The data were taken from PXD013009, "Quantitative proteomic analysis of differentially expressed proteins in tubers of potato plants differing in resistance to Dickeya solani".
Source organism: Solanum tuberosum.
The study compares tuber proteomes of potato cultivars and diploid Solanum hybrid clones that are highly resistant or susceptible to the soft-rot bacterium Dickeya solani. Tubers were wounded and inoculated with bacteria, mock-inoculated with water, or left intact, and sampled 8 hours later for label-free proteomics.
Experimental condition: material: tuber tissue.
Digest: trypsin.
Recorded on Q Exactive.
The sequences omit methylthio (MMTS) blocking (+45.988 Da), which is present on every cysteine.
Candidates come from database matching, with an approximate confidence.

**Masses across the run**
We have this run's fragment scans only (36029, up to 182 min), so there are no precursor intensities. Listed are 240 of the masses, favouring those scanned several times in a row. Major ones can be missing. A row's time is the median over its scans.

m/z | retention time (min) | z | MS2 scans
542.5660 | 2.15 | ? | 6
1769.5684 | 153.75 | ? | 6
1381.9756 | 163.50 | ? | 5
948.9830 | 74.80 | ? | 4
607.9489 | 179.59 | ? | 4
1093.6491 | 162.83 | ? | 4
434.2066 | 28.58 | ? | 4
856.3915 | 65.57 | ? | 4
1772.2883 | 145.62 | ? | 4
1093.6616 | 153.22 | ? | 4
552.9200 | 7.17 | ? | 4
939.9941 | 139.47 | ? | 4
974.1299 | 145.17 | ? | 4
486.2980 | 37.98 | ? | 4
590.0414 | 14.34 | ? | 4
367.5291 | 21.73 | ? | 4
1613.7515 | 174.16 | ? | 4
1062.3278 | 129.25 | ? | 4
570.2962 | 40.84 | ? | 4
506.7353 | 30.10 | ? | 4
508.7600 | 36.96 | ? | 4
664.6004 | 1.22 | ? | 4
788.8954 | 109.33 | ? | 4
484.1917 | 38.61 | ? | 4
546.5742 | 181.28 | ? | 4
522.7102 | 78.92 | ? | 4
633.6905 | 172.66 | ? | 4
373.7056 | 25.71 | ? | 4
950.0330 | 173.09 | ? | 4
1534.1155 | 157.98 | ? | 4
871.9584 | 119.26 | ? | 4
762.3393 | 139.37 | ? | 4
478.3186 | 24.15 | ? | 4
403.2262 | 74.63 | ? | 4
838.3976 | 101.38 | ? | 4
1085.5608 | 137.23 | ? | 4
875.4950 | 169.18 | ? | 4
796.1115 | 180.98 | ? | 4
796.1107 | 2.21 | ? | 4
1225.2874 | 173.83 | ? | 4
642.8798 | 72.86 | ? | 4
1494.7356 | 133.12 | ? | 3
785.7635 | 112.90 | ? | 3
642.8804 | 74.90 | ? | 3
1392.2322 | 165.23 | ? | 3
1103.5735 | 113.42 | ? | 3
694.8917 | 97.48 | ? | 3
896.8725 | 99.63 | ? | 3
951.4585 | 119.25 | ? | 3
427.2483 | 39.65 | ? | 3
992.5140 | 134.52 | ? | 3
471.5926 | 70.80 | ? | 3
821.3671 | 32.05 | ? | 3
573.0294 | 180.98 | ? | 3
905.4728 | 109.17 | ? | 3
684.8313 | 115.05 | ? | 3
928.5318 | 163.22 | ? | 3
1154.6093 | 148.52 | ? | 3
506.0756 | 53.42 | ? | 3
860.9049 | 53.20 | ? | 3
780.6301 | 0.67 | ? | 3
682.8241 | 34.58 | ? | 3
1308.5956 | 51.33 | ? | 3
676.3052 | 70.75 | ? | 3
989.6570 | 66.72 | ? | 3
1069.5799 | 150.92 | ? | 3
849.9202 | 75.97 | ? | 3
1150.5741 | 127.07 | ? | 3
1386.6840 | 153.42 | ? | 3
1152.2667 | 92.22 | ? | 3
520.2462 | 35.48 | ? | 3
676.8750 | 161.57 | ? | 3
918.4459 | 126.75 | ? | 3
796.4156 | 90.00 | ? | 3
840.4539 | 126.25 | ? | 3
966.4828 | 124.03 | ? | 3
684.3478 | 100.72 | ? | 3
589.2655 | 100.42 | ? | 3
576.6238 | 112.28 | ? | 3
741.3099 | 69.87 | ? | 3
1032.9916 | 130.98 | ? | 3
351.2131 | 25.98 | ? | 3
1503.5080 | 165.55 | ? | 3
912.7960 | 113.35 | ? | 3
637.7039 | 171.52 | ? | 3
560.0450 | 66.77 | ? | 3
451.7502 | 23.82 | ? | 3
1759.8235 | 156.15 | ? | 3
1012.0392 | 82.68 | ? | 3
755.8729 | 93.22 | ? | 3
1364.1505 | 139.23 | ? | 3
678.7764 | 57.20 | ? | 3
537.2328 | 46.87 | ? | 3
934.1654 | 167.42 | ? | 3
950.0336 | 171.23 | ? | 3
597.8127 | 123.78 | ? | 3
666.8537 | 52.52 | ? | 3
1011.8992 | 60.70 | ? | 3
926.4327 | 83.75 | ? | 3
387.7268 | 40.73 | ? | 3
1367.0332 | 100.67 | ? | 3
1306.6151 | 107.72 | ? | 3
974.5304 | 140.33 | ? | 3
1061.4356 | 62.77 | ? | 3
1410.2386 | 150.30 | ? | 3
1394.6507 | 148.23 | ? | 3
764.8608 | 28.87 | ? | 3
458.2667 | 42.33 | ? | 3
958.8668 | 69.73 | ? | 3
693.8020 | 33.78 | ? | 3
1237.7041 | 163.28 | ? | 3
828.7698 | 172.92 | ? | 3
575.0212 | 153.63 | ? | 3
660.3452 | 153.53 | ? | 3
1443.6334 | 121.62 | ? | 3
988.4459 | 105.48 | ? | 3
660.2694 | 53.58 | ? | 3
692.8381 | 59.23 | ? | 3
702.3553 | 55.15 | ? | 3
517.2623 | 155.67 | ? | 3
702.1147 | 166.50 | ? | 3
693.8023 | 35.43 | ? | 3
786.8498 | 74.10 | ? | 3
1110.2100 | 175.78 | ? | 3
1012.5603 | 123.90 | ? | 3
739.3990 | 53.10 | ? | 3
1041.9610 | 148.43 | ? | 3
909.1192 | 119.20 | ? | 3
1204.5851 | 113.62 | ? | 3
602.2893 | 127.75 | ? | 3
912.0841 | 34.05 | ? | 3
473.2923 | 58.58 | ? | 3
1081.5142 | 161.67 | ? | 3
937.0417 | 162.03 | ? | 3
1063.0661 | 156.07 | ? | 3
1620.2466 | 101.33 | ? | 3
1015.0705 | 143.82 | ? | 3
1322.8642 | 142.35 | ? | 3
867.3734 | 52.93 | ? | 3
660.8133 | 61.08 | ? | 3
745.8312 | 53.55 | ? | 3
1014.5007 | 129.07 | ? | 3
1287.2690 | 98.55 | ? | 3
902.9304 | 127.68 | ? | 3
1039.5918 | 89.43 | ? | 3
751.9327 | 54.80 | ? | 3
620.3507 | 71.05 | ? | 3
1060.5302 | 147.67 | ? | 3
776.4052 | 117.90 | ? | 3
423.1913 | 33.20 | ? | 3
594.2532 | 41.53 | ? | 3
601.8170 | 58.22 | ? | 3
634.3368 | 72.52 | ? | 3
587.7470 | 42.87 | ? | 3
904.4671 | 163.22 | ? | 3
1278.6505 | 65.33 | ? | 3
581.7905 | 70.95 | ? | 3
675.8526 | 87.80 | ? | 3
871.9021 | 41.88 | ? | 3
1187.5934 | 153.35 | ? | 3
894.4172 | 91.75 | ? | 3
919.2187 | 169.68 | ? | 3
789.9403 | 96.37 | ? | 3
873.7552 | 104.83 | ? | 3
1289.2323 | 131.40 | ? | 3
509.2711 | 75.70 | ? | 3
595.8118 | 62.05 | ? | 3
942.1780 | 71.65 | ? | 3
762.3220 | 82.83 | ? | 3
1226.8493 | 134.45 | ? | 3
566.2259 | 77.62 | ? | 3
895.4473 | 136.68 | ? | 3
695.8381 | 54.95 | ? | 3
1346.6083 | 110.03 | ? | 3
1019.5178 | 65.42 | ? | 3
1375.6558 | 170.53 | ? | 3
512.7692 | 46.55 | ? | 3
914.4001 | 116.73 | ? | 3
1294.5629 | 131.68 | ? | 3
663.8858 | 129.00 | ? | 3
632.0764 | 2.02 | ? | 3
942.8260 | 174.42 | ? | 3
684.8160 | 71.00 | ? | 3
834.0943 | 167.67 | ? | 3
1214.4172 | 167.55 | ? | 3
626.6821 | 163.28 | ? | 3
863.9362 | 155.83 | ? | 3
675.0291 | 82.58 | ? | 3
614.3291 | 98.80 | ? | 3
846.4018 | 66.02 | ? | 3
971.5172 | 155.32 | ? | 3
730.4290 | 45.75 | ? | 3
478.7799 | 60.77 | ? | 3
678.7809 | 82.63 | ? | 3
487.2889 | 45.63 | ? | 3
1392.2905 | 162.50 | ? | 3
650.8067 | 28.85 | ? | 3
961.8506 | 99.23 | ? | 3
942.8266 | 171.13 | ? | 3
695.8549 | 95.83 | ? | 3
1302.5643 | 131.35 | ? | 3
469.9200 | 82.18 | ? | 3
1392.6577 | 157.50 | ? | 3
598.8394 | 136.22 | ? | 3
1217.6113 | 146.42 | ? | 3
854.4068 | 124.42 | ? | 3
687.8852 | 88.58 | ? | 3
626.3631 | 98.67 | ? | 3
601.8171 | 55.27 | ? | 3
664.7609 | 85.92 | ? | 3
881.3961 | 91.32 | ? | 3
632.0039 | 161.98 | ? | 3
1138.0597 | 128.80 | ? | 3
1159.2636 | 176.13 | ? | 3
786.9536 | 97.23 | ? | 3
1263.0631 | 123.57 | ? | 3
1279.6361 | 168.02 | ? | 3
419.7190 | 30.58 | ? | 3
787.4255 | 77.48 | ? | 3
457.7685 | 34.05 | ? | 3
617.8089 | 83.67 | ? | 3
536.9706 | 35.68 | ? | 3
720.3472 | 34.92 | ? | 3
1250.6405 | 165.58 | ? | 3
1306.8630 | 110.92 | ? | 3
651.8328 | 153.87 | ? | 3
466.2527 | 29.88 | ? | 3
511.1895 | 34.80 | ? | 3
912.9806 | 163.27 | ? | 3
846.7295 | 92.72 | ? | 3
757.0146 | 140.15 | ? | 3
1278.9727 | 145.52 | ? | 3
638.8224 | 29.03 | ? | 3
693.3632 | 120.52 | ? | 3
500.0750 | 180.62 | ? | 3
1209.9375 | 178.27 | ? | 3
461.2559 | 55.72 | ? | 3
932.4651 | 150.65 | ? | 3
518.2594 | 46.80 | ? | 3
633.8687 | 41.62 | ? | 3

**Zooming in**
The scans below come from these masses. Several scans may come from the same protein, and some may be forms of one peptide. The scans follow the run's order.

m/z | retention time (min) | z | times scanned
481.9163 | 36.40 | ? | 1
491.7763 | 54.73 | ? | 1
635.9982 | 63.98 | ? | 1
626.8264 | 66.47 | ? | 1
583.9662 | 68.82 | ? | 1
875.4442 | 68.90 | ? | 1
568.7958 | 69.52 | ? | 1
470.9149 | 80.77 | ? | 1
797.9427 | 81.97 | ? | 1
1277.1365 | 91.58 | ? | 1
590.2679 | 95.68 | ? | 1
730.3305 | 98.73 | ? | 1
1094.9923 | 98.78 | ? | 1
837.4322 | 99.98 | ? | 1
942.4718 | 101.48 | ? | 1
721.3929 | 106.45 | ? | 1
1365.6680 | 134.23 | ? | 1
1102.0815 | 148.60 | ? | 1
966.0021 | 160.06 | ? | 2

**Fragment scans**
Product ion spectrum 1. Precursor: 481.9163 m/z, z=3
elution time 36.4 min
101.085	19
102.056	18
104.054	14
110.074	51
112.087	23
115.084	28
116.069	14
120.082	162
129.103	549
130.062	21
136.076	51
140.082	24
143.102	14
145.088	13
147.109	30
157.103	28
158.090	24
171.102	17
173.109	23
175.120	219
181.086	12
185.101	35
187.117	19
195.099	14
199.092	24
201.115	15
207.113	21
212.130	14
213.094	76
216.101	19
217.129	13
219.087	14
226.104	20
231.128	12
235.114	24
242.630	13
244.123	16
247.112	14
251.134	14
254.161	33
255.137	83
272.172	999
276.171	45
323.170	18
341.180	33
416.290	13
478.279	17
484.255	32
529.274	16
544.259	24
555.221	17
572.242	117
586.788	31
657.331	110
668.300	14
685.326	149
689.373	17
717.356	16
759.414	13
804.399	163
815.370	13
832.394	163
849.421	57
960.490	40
Ranked matches:
* DRENGLFKPDPR, probability 99%
From: Alpha-glucan phosphorylase, H isozyme (P32811)
Ion assignments: 102.056 immonium E; 112.087 immonium R-NH3; 120.082 immonium F; 158.090 y1-NH3; 175.120 y1; 185.101 y3-H2O^2+; 242.630 y4^2+; 254.161 y2-H2O; 272.172 y2; 276.171 internal FK; 341.180 internal KPD; 484.255 y4; 529.274 b9^2+; 555.221 b5-NH3; 572.242 b5; 586.788 b10^2+; 657.331 a6; 668.300 b6-NH3; 685.326 b6; 759.414 y6; 804.399 a7; 815.370 b7-NH3; 832.394 b7; 960.490 b8

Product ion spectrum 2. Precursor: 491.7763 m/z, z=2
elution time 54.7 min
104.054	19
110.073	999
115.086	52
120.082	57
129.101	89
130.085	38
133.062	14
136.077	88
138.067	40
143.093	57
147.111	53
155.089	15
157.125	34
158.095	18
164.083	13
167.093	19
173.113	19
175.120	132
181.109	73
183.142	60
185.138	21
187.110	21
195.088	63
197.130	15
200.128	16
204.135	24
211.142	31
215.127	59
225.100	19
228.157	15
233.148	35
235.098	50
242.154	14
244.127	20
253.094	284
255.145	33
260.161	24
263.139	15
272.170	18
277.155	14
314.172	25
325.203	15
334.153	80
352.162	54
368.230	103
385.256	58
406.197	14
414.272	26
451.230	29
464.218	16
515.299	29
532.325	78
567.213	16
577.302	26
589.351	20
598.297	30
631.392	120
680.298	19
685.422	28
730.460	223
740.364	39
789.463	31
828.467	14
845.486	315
Ranked matches:
* HDVVFPIR, probability 99%
From: Alpha-glucan phosphorylase, H isozyme (P32811)
Ion assignments: 110.073 immonium H; 120.082 immonium F; 158.095 y1-NH3; 175.120 y1; 211.142 internal PI; 225.100 a2; 253.094 b2; 314.172 internal DVV; 334.153 b3-H2O; 352.162 b3; 368.230 y3-NH3; 385.256 y3; 451.230 b4; 515.299 y4-NH3; 532.325 y4; 598.297 b5; 631.392 y5; 730.460 y6; 828.467 y7-NH3; 845.486 y7

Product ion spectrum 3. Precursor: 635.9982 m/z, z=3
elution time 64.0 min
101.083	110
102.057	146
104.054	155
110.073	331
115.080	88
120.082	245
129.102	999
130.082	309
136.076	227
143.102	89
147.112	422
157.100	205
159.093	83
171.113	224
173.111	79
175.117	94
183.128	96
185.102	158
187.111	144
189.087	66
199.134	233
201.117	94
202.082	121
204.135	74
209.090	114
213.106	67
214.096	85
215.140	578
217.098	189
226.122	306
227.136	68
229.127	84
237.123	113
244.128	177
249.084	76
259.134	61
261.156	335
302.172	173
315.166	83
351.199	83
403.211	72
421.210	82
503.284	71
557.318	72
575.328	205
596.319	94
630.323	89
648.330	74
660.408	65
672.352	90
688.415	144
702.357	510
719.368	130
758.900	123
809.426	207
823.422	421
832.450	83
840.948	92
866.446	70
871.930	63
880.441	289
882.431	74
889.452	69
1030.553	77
Ranked matches:
* RFVATIMSERPDLENK, probability 90%
From: Alpha-glucan phosphorylase, H isozyme (P32811)
Ion assignments: 102.057 immonium E; 104.054 immonium M; 120.082 immonium F; 129.102 y1-H2O; 147.112 y1; 244.128 y2-NH3; 261.156 y2; 503.284 y4; 557.318 b5-H2O; 575.328 b5; 596.319 b10^2+; 630.323 precursor-NH3^3+; 688.415 b6; 702.357 b12^2+; 758.900 b13^2+; 823.422 b14^2+; 866.446 y15-H2O^2+; 871.930 b15-NH3^2+; 880.441 b15^2+; 889.452 b8-NH3

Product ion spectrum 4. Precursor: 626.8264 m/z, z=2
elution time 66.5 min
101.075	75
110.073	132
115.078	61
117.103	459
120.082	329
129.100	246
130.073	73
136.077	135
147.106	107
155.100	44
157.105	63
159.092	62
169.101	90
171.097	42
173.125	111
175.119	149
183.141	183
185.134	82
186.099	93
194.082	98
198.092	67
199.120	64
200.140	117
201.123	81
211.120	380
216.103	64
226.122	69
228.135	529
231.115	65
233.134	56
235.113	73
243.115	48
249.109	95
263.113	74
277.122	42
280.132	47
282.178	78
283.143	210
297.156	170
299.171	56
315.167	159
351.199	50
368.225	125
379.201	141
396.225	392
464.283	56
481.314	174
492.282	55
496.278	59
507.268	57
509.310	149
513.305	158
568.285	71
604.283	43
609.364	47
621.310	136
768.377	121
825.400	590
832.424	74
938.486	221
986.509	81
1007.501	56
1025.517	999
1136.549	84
Ranked matches:
* VQSLGFNQGFR, probability 99%
From: Xyloglucan endotransglucosylase/hydrolase (LOC102599489, M0ZHV2)
Ion assignments: 120.082 immonium F; 175.119 y1; 200.140 a2; 201.123 internal SL; 228.135 b2; 297.156 b3-H2O; 315.167 b3; 507.268 y4; 568.285 y10-H2O^2+; 604.283 y5-NH3; 621.310 y5; 768.377 y6; 825.400 y7; 938.486 y8; 1007.501 y9-H2O; 1025.517 y9; 1136.549 y10-NH3

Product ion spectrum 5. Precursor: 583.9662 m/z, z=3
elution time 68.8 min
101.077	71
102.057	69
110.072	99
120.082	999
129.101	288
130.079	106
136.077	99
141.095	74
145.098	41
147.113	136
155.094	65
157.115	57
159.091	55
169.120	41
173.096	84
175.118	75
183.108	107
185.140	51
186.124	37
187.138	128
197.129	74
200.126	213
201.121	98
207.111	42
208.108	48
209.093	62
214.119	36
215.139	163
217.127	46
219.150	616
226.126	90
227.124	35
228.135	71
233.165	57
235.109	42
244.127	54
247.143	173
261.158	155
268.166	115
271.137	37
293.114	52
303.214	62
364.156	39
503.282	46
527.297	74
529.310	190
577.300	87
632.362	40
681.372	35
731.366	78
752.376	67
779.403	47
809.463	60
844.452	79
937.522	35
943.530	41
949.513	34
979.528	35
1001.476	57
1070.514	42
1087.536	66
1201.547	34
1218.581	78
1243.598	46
Against scan 3, this peptide measures about 156.10 Da lighter. Shared peaks include scan 3's y1, y2 and y4.
Ranked matches:
* FVATIMSERPDLENK, probability 90%
From: Alpha-glucan phosphorylase, H isozyme (P32811)
Ion assignments: 120.082 immonium F; 129.101 y1-H2O; 147.113 y1; 219.150 a2; 244.127 y2-NH3; 247.143 b2; 261.158 y2; 503.282 y4; 752.376 y13^2+; 1070.514 y9-NH3; 1087.536 y9; 1201.547 y10-NH3; 1218.581 y10

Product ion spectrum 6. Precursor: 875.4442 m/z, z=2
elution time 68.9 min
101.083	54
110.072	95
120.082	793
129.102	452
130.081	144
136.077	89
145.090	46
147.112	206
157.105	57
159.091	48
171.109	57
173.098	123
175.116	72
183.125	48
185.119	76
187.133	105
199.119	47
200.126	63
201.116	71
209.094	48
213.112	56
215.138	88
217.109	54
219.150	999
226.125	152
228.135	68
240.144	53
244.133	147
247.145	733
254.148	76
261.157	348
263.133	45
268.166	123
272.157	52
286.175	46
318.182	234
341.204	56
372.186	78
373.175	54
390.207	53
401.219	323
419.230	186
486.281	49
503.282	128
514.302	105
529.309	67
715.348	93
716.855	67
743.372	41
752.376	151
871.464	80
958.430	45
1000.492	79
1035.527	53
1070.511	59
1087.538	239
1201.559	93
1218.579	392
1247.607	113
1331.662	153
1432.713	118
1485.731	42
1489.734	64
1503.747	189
The same neutral mass as scan 5, in a different charge state and at about the same time. The peaks in common include that scan's b2, y1, y2, y4, y9, y10 and y13^2+.
Ranked matches:
* FVATIMSERPDLENK, probability 99%
From: Alpha-glucan phosphorylase, H isozyme (P32811)
Ion assignments: 120.082 immonium F; 129.102 y1-H2O; 147.112 y1; 215.138 internal TI; 219.150 a2; 247.145 b2; 261.157 y2; 268.166 internal ATI-H2O; 286.175 internal ATI; 318.182 b3; 372.186 y3-H2O; 373.175 y3-NH3; 401.219 b4-H2O; 419.230 b4; 503.282 y4; 514.302 b5-H2O; 716.855 y12^2+; 743.372 y13-H2O^2+; 752.376 y13^2+; 871.464 y7; 1035.527 b9; 1070.511 y9-NH3; 1087.538 y9; 1201.559 y10-NH3; 1218.579 y10; 1247.607 b11; 1331.662 y11; 1432.713 y12; 1485.731 y13-H2O; 1489.734 b13; 1503.747 y13

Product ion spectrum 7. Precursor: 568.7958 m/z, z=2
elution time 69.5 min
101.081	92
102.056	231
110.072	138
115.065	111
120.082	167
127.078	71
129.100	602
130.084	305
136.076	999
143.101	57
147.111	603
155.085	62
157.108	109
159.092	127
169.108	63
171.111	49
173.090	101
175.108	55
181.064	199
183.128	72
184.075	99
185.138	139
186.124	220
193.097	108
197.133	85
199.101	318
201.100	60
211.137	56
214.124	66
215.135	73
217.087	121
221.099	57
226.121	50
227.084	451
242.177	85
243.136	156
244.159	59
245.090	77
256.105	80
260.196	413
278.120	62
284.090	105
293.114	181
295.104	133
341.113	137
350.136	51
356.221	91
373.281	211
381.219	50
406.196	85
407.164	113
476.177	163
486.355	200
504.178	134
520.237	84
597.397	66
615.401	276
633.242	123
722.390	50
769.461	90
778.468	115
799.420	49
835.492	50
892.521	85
Ranked matches:
* EDGGYEIILK, probability 98%
From: Glutamine synthetase (KY290_006938, A0ABQ7W478)
Ion assignments: 102.056 a1; 130.084 y1-NH3; 136.076 immonium Y; 147.111 y1; 260.196 y2; 284.090 b3-H2O; 341.113 b4-H2O; 350.136 internal GYE; 373.281 y3; 381.219 y6-NH3^2+; 406.196 internal YEI; 504.178 b5-H2O; 597.397 y5-H2O; 615.401 y5; 778.468 y6; 835.492 y7; 892.521 y8

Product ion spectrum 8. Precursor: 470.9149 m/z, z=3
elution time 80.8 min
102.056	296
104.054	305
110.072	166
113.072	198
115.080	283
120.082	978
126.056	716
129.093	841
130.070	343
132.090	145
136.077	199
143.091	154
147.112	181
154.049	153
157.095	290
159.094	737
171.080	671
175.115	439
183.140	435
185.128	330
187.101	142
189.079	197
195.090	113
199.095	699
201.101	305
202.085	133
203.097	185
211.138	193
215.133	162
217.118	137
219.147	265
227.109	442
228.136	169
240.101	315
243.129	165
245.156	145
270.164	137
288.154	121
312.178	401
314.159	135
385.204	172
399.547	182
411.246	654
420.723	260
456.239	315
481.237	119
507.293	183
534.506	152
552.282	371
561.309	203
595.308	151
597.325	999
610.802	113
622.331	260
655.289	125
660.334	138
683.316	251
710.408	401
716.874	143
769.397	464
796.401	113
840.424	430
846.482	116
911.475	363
Ranked matches:
* QQIEAMLWVHR, probability 90%
From: Xyloglucan endotransglucosylase/hydrolase (LOC102599489, M0ZHV2)
Ion assignments: 102.056 immonium E; 104.054 immonium M; 110.072 immonium H; 159.094 immonium W; 240.101 b2-NH3; 312.178 y2; 411.246 y3; 481.237 b4-H2O; 552.282 b5-H2O; 597.325 y4; 683.316 b6-H2O; 710.408 y5; 796.401 b7-H2O

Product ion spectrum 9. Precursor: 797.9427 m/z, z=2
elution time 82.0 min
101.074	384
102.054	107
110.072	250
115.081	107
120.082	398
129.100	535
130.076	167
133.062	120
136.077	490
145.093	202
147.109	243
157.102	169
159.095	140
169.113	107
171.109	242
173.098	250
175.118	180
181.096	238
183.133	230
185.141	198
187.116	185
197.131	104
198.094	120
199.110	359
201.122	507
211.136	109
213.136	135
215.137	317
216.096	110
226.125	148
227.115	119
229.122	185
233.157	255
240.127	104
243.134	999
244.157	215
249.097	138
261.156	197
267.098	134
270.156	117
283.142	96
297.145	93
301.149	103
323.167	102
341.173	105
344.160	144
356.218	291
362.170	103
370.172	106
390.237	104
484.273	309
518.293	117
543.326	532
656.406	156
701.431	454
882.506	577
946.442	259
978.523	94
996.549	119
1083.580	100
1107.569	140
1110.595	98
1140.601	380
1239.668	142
Ranked matches:
* IEIVGSNPEIPLSAR, probability 99%
From: ALY protein (LOC102577655, M1BA21)
Ion assignments: 102.054 immonium E; 175.118 y1; 215.137 a2; 243.134 b2; 356.218 b3; 543.326 y5; 656.406 y6; 882.506 y8; 996.549 y9; 1083.580 y10; 1140.601 y11; 1239.668 y12

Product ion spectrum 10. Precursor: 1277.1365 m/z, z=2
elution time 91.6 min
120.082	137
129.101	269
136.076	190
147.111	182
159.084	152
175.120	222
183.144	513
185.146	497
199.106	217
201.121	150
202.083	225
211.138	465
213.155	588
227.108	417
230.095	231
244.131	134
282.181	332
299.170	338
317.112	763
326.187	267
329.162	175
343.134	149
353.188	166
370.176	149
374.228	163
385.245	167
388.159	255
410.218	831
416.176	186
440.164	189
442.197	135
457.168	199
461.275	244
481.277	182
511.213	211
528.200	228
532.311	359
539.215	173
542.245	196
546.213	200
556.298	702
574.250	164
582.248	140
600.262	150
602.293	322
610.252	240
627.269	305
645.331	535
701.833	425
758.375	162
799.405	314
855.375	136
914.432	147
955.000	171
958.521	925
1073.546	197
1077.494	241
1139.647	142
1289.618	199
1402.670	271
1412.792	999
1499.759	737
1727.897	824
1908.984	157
Ranked matches:
* SNDVSAAPIAQPLSEDPTDIASNIK, probability 99%
From: Alpha-glucan phosphorylase, H isozyme (P32811)
Ion assignments: 129.101 y1-H2O; 147.111 y1; 202.083 b2; 282.181 internal API; 317.112 b3; 416.176 b4; 461.275 y4; 532.311 y5; 542.245 internal PLSED; 574.250 b6; 627.269 b7-H2O; 955.000 y18^2+; 958.521 y9; 1073.546 y10; 1289.618 y12; 1499.759 y14; 1908.984 y18

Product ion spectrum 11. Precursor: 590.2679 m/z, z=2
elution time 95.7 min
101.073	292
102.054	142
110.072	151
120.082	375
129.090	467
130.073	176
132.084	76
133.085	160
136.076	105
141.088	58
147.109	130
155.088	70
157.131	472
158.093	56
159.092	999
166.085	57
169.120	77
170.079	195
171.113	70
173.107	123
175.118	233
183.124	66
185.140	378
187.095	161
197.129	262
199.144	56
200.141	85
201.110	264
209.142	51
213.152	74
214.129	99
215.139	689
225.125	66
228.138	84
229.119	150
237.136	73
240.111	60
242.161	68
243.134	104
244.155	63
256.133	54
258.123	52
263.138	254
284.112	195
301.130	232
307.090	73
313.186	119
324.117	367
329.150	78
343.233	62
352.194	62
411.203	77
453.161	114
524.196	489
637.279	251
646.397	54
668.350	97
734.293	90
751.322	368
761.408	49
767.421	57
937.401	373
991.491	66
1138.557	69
Ranked matches:
* EIWNIAECR, probability 99%
From: Alpha-glucan phosphorylase, H isozyme (P32811)
Ion assignments: 102.054 a1; 158.093 y1-NH3; 159.092 immonium W; 175.118 y1; 215.139 a2; 225.125 b2-H2O; 243.134 b2; 301.130 internal WN; 307.090 y2-NH3; 324.117 y2; 411.203 b3-H2O; 453.161 y3; 524.196 y4; 637.279 y5; 734.293 y6-NH3; 751.322 y6; 937.401 y7

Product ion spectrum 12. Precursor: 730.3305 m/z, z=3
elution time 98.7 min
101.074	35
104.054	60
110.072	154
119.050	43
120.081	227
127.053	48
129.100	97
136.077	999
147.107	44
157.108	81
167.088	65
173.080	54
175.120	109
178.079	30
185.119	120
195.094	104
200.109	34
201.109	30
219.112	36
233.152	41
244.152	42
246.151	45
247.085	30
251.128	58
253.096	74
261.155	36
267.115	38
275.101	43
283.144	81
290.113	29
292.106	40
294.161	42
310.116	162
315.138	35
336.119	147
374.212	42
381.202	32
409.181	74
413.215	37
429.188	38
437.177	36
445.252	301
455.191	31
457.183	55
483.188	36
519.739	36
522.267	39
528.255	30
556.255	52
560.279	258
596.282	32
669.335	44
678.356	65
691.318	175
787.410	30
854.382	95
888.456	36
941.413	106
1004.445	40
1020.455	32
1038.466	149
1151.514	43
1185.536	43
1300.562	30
Ranked matches:
* GDYFLVGHDFPSYMDAQAR, probability 99%
From: Alpha-glucan phosphorylase, H isozyme (P32811)
Ion assignments: 104.054 immonium M; 110.072 immonium H; 120.081 immonium F; 136.077 immonium Y; 157.108 y1-H2O; 175.120 y1; 310.116 internal GHD; 336.119 b3; 374.212 y3; 409.181 internal VGHD; 445.252 y4; 455.191 a4; 457.183 internal GHDF; 483.188 b4; 519.739 y9^2+; 560.279 y5; 691.318 y6; 854.382 y7; 941.413 y8; 1004.445 b9; 1020.455 y9-H2O; 1038.466 y9; 1151.514 b10; 1185.536 y10; 1300.562 y11

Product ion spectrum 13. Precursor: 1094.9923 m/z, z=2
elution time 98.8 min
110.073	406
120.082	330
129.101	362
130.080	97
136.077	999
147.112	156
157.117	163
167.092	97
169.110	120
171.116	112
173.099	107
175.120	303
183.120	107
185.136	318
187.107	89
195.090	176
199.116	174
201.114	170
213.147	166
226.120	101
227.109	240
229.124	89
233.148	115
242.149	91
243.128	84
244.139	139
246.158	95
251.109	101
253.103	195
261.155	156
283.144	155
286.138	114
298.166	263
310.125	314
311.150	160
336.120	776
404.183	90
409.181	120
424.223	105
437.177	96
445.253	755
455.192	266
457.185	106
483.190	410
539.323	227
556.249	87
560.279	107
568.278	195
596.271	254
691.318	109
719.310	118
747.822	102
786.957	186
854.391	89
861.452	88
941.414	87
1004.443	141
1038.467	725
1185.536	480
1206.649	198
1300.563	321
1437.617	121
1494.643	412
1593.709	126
Same neutral mass as scan 12, in a different charge state and at about the same time. The peaks in common include that scan's y4, y5, y6, y7, y8, y9, y10 and y11.
Ranked matches:
* GDYFLVGHDFPSYMDAQAR, probability 99%
From: Alpha-glucan phosphorylase, H isozyme (P32811)
Ion assignments: 110.073 immonium H; 120.082 immonium F; 136.077 immonium Y; 175.120 y1; 246.158 y2; 336.120 b3; 409.181 internal VGHD; 424.223 internal YFL; 445.253 y4; 455.192 a4; 457.185 internal GHDF; 483.190 b4; 560.279 y5; 568.278 a5; 596.271 b5; 691.318 y6; 719.310 y12^2+; 747.822 y13^2+; 854.391 y7; 941.414 y8; 1004.443 b9; 1038.467 y9; 1185.536 y10; 1300.563 y11; 1437.617 y12; 1494.643 y13; 1593.709 y14

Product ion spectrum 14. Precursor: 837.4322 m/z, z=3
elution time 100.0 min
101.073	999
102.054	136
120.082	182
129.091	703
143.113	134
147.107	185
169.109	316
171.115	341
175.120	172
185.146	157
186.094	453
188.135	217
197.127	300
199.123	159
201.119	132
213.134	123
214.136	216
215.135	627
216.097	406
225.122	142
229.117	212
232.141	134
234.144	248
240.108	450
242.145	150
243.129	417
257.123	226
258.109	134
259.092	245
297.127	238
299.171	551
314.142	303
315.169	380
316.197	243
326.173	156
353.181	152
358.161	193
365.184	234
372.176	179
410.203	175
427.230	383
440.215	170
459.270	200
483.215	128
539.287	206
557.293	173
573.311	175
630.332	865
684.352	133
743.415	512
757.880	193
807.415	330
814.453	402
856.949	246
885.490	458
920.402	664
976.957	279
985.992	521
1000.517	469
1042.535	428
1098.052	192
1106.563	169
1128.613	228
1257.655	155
Ranked matches:
* LGQQLEEVVEQEKDAALGNGGLGR, probability 99%
From: Alpha-glucan phosphorylase, H isozyme (P32811)
Ion assignments: 102.054 immonium E; 171.115 b2; 175.120 y1; 232.141 y2; 258.109 internal DAA; 299.171 b3; 358.161 internal EEV; 372.176 internal LEE; 410.203 b4-NH3; 427.230 b4; 459.270 y5; 573.311 y6; 630.332 y7; 684.352 y14-H2O^2+; 743.415 y8; 757.880 y15^2+; 807.415 y16^2+; 814.453 y9; 856.949 y17^2+; 885.490 y10; 985.992 y19^2+; 1000.517 y11; 1042.535 y20^2+; 1098.052 y21-NH3^2+; 1106.563 y21^2+; 1128.613 y12; 1257.655 y13

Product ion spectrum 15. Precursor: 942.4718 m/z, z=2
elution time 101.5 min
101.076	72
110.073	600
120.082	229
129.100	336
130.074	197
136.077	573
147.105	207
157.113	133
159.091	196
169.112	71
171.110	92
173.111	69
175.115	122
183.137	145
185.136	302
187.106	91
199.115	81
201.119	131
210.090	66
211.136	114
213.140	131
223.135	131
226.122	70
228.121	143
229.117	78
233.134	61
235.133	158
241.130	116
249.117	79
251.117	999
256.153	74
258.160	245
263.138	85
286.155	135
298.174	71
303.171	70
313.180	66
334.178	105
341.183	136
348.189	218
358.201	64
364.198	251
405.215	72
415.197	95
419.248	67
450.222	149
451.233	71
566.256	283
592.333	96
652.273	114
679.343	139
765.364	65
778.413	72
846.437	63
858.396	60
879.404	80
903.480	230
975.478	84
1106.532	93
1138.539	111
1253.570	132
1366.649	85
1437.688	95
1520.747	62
Ranked matches:
* [Acetyl]-AHLSDLVNLNLSDSSEK, probability 99%
From: a variant or close relative of Glutamine synthetase (KY290_006938, A0ABQ7W478)
Ion assignments: 110.073 immonium H; 251.117 b2; 364.198 b3; 450.222 y4; 451.233 b4; 566.256 b5; 652.273 y6; 679.343 b6; 765.364 y7; 778.413 b7; 879.404 y8; 975.478 y9-NH3; 1106.532 y10; 1520.747 y14

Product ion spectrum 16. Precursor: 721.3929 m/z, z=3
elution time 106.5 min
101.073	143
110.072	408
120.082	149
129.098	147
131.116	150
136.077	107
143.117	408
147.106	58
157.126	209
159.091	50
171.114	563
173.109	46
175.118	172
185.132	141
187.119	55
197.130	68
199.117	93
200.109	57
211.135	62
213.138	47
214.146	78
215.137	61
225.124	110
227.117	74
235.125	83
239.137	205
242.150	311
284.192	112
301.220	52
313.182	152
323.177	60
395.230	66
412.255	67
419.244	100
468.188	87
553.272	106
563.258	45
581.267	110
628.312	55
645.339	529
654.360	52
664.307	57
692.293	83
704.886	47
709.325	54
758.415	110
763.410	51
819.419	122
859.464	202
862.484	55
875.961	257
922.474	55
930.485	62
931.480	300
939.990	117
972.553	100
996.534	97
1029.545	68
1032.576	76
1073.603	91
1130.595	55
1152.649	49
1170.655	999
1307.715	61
Ranked matches:
* VAIQLNDTHPTLTIPELMR, probability 99%
From: Alpha-glucan phosphorylase, H isozyme (P32811)
Ion assignments: 110.072 immonium H; 143.117 a2; 171.114 b2; 175.118 y1; 197.130 internal TL-H2O; 215.137 internal TL; 242.150 internal IQ; 323.177 y5^2+; 395.230 b4-NH3; 412.255 b4; 419.244 y3; 628.312 y5-NH3; 645.339 y5; 654.360 y11^2+; 704.886 y12^2+; 758.415 y6; 819.419 y14^2+; 859.464 y7; 875.961 y15^2+; 931.480 y16-NH3^2+; 939.990 y16^2+; 972.553 y8; 996.534 y17^2+; 1073.603 y9; 1152.649 y10-H2O; 1170.655 y10; 1307.715 y11

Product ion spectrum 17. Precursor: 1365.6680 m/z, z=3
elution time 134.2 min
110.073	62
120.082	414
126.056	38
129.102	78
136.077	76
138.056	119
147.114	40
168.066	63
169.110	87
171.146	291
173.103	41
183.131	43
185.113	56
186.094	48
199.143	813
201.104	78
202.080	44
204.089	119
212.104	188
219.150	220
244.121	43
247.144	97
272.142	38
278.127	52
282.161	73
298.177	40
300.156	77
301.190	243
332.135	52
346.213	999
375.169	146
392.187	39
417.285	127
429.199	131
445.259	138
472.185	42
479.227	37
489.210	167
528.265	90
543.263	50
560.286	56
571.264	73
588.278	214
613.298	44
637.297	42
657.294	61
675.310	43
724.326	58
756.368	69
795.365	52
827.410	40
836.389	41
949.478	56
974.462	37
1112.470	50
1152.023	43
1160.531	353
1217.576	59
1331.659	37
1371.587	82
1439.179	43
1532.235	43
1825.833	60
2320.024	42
Ranked matches:
* VVFVPNYNVSVAEMLIPGSELSQHISTAGMEASGTSNMK, probability 90%
From: Alpha-glucan phosphorylase, H isozyme (P32811)
Ion assignments: 110.073 immonium H; 120.082 immonium F; 129.102 y1-H2O; 136.077 immonium Y; 147.114 y1; 171.146 a2; 199.143 b2; 212.104 internal PN; 219.150 internal VF-CO; 247.144 internal VF; 300.156 internal VAE; 346.213 b3; 375.169 y3-NH3; 479.227 y4; 489.210 internal PNYN; 588.278 internal PNYNV; 637.297 y6; 675.310 internal PNYNVS; 724.326 y7; 795.365 y8; 1112.470 y11; 1152.023 y23-NH3^2+; 1160.531 y23^2+; 1371.587 y14; 1439.179 y28^2+; 1532.235 y30^2+; 1825.833 y35^2+; 2320.024 y23

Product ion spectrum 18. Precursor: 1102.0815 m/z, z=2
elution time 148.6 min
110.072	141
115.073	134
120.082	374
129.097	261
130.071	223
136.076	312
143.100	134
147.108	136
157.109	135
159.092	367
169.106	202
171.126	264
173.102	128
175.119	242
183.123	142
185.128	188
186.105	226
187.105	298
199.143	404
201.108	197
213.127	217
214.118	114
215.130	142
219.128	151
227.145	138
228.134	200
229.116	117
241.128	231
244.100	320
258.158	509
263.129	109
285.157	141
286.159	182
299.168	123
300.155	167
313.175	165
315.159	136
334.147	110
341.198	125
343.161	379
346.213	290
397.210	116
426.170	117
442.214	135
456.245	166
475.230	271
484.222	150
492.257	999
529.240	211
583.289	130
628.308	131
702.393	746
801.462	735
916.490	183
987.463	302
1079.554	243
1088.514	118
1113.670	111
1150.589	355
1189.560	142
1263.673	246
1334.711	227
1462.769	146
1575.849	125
Ranked matches:
* WVGGEVLQALAYDVPIPGYR, probability 99%
From: Alpha-glucan phosphorylase, H isozyme (P32811)
Ion assignments: 136.076 immonium Y; 157.109 y1-H2O; 159.092 immonium W; 175.119 y1; 185.128 internal AL; 214.118 internal VGG; 229.116 internal EV; 258.158 a2; 286.159 b2; 343.161 internal VGGE; 475.230 y4-NH3; 492.257 y4; 529.240 b5; 628.308 b6; 702.393 y6; 801.462 y7; 916.490 y8; 1079.554 y9; 1150.589 y10; 1263.673 y11; 1334.711 y12; 1462.769 y13; 1575.849 y14

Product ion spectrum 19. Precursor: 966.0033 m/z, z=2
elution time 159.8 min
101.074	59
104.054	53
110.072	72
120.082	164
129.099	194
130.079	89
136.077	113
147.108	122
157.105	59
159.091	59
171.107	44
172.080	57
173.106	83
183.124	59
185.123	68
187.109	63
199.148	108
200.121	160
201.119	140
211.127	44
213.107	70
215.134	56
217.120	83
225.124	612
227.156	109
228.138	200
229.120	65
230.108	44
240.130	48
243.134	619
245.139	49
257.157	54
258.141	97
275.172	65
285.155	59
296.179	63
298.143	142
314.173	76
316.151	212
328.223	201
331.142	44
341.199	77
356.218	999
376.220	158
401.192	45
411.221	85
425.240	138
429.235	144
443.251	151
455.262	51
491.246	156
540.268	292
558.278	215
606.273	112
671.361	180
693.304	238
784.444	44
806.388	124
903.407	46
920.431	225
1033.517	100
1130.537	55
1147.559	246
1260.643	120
Ranked matches:
* [Acetyl]-SLLSDLINLNLSDDTQK, probability 99%
From: Glutamine synthetase (KY290_006938, A0ABQ7W478)
Ion assignments: 225.124 b2-H2O; 229.120 internal DL; 243.134 b2; 258.141 y2-NH3; 275.172 y2; 316.151 internal LSD; 328.223 a3; 356.218 b3; 376.220 y3; 425.240 b4-H2O; 429.235 internal LLSD; 443.251 b4; 455.262 internal INLN; 491.246 y4; 540.268 b5-H2O; 558.278 b5; 606.273 y5; 671.361 b6; 693.304 y6; 784.444 b7; 806.388 y7; 903.407 y8-NH3; 920.431 y8; 1033.517 y9; 1130.537 y10-NH3; 1147.559 y10; 1260.643 y11

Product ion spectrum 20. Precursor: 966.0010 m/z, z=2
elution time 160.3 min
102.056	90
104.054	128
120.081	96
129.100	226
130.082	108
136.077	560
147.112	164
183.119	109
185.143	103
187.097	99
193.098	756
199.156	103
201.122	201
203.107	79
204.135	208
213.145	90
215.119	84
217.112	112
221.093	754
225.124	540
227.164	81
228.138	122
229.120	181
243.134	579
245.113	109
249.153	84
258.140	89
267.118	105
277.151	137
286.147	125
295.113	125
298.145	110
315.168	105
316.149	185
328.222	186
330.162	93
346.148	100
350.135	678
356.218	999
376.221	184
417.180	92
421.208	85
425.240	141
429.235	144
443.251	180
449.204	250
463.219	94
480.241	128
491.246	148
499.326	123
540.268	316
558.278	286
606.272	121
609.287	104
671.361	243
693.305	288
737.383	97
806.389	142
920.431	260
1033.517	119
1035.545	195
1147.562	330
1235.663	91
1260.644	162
The same precursor as scan 19 and at about the same time. The peaks in common include that scan's y4, y5, y6, y7, y8, y9, y10 and y11.
Ranked matches:
* [Acetyl]-SLLSDLINLNLSDDTQK, probability 99%
From: Glutamine synthetase (KY290_006938, A0ABQ7W478)
Ion assignments: 102.056 a1; 147.112 y1; 201.122 internal LS; 225.124 b2-H2O; 229.120 internal DL; 243.134 b2; 315.168 internal NLS; 316.149 internal LSD; 328.222 a3; 356.218 b3; 376.221 y3; 425.240 b4-H2O; 429.235 internal LLSD; 443.251 b4; 491.246 y4; 540.268 b5-H2O; 558.278 b5; 606.272 y5; 671.361 b6; 693.305 y6; 806.389 y7; 920.431 y8; 1033.517 y9; 1147.562 y10; 1260.644 y11

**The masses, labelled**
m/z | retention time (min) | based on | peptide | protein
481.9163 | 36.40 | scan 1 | DRENGLFKPDPR | Alpha-glucan phosphorylase, H isozyme (P32811)
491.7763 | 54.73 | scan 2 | HDVVFPIR | Alpha-glucan phosphorylase, H isozyme (P32811)
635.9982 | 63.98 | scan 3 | RFVATIMSERPDLENK | Alpha-glucan phosphorylase, H isozyme (P32811)
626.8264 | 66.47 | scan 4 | VQSLGFNQGFR | Xyloglucan endotransglucosylase/hydrolase (M0ZHV2)
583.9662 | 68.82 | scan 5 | FVATIMSERPDLENK | Alpha-glucan phosphorylase, H isozyme (P32811)
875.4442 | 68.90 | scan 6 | FVATIMSERPDLENK | Alpha-glucan phosphorylase, H isozyme (P32811)
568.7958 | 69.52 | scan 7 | EDGGYEIILK | Glutamine synthetase (A0ABQ7W478)
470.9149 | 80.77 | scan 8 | QQIEAMLWVHR | Xyloglucan endotransglucosylase/hydrolase (M0ZHV2)
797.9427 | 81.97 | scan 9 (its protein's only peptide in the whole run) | IEIVGSNPEIPLSAR | ALY protein (M1BA21) (rests on one peptide)
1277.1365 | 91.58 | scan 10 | SNDVSAAPIAQPLSEDPTDIASNIK | Alpha-glucan phosphorylase, H isozyme (P32811)
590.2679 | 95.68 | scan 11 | EIWNIAECR | Alpha-glucan phosphorylase, H isozyme (P32811)
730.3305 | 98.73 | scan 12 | GDYFLVGHDFPSYMDAQAR | Alpha-glucan phosphorylase, H isozyme (P32811)
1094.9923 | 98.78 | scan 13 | GDYFLVGHDFPSYMDAQAR | Alpha-glucan phosphorylase, H isozyme (P32811)
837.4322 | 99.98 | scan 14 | LGQQLEEVVEQEKDAALGNGGLGR | Alpha-glucan phosphorylase, H isozyme (P32811)
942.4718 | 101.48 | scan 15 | [Acetyl]-AHLSDLVNLNLSDSSEK | a variant or close relative of Glutamine synthetase (A0ABQ7W478)
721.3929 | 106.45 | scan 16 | VAIQLNDTHPTLTIPELMR | Alpha-glucan phosphorylase, H isozyme (P32811)
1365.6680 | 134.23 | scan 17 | VVFVPNYNVSVAEMLIPGSELSQHISTAGMEASGTSNMK | Alpha-glucan phosphorylase, H isozyme (P32811)
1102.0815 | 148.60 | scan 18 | WVGGEVLQALAYDVPIPGYR | Alpha-glucan phosphorylase, H isozyme (P32811)
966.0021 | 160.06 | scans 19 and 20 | [Acetyl]-SLLSDLINLNLSDDTQK | Glutamine synthetase (A0ABQ7W478)

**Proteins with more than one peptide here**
- Scans 1, 2, 3, 5, 6, 10, 11, 12, 13, 14, 16, 17 and 18: 11 peptides of Alpha-glucan phosphorylase, H isozyme (P32811). These scans cover residues 7-31, 115-138, 194-201, 216-235, 332-350, 408-423, 646-684, 728-739, 773-791 and 828-836 of its 838 residues.
- Scans 4 and 8: 2 peptides of Xyloglucan endotransglucosylase/hydrolase (LOC102599489, M0ZHV2). These scans cover residues 34-44 and 265-275 of its 296 residues.
- Scans 7, 15, 19 and 20: 3 peptides of Glutamine synthetase (KY290_006938, A0ABQ7W478) or of its close relatives.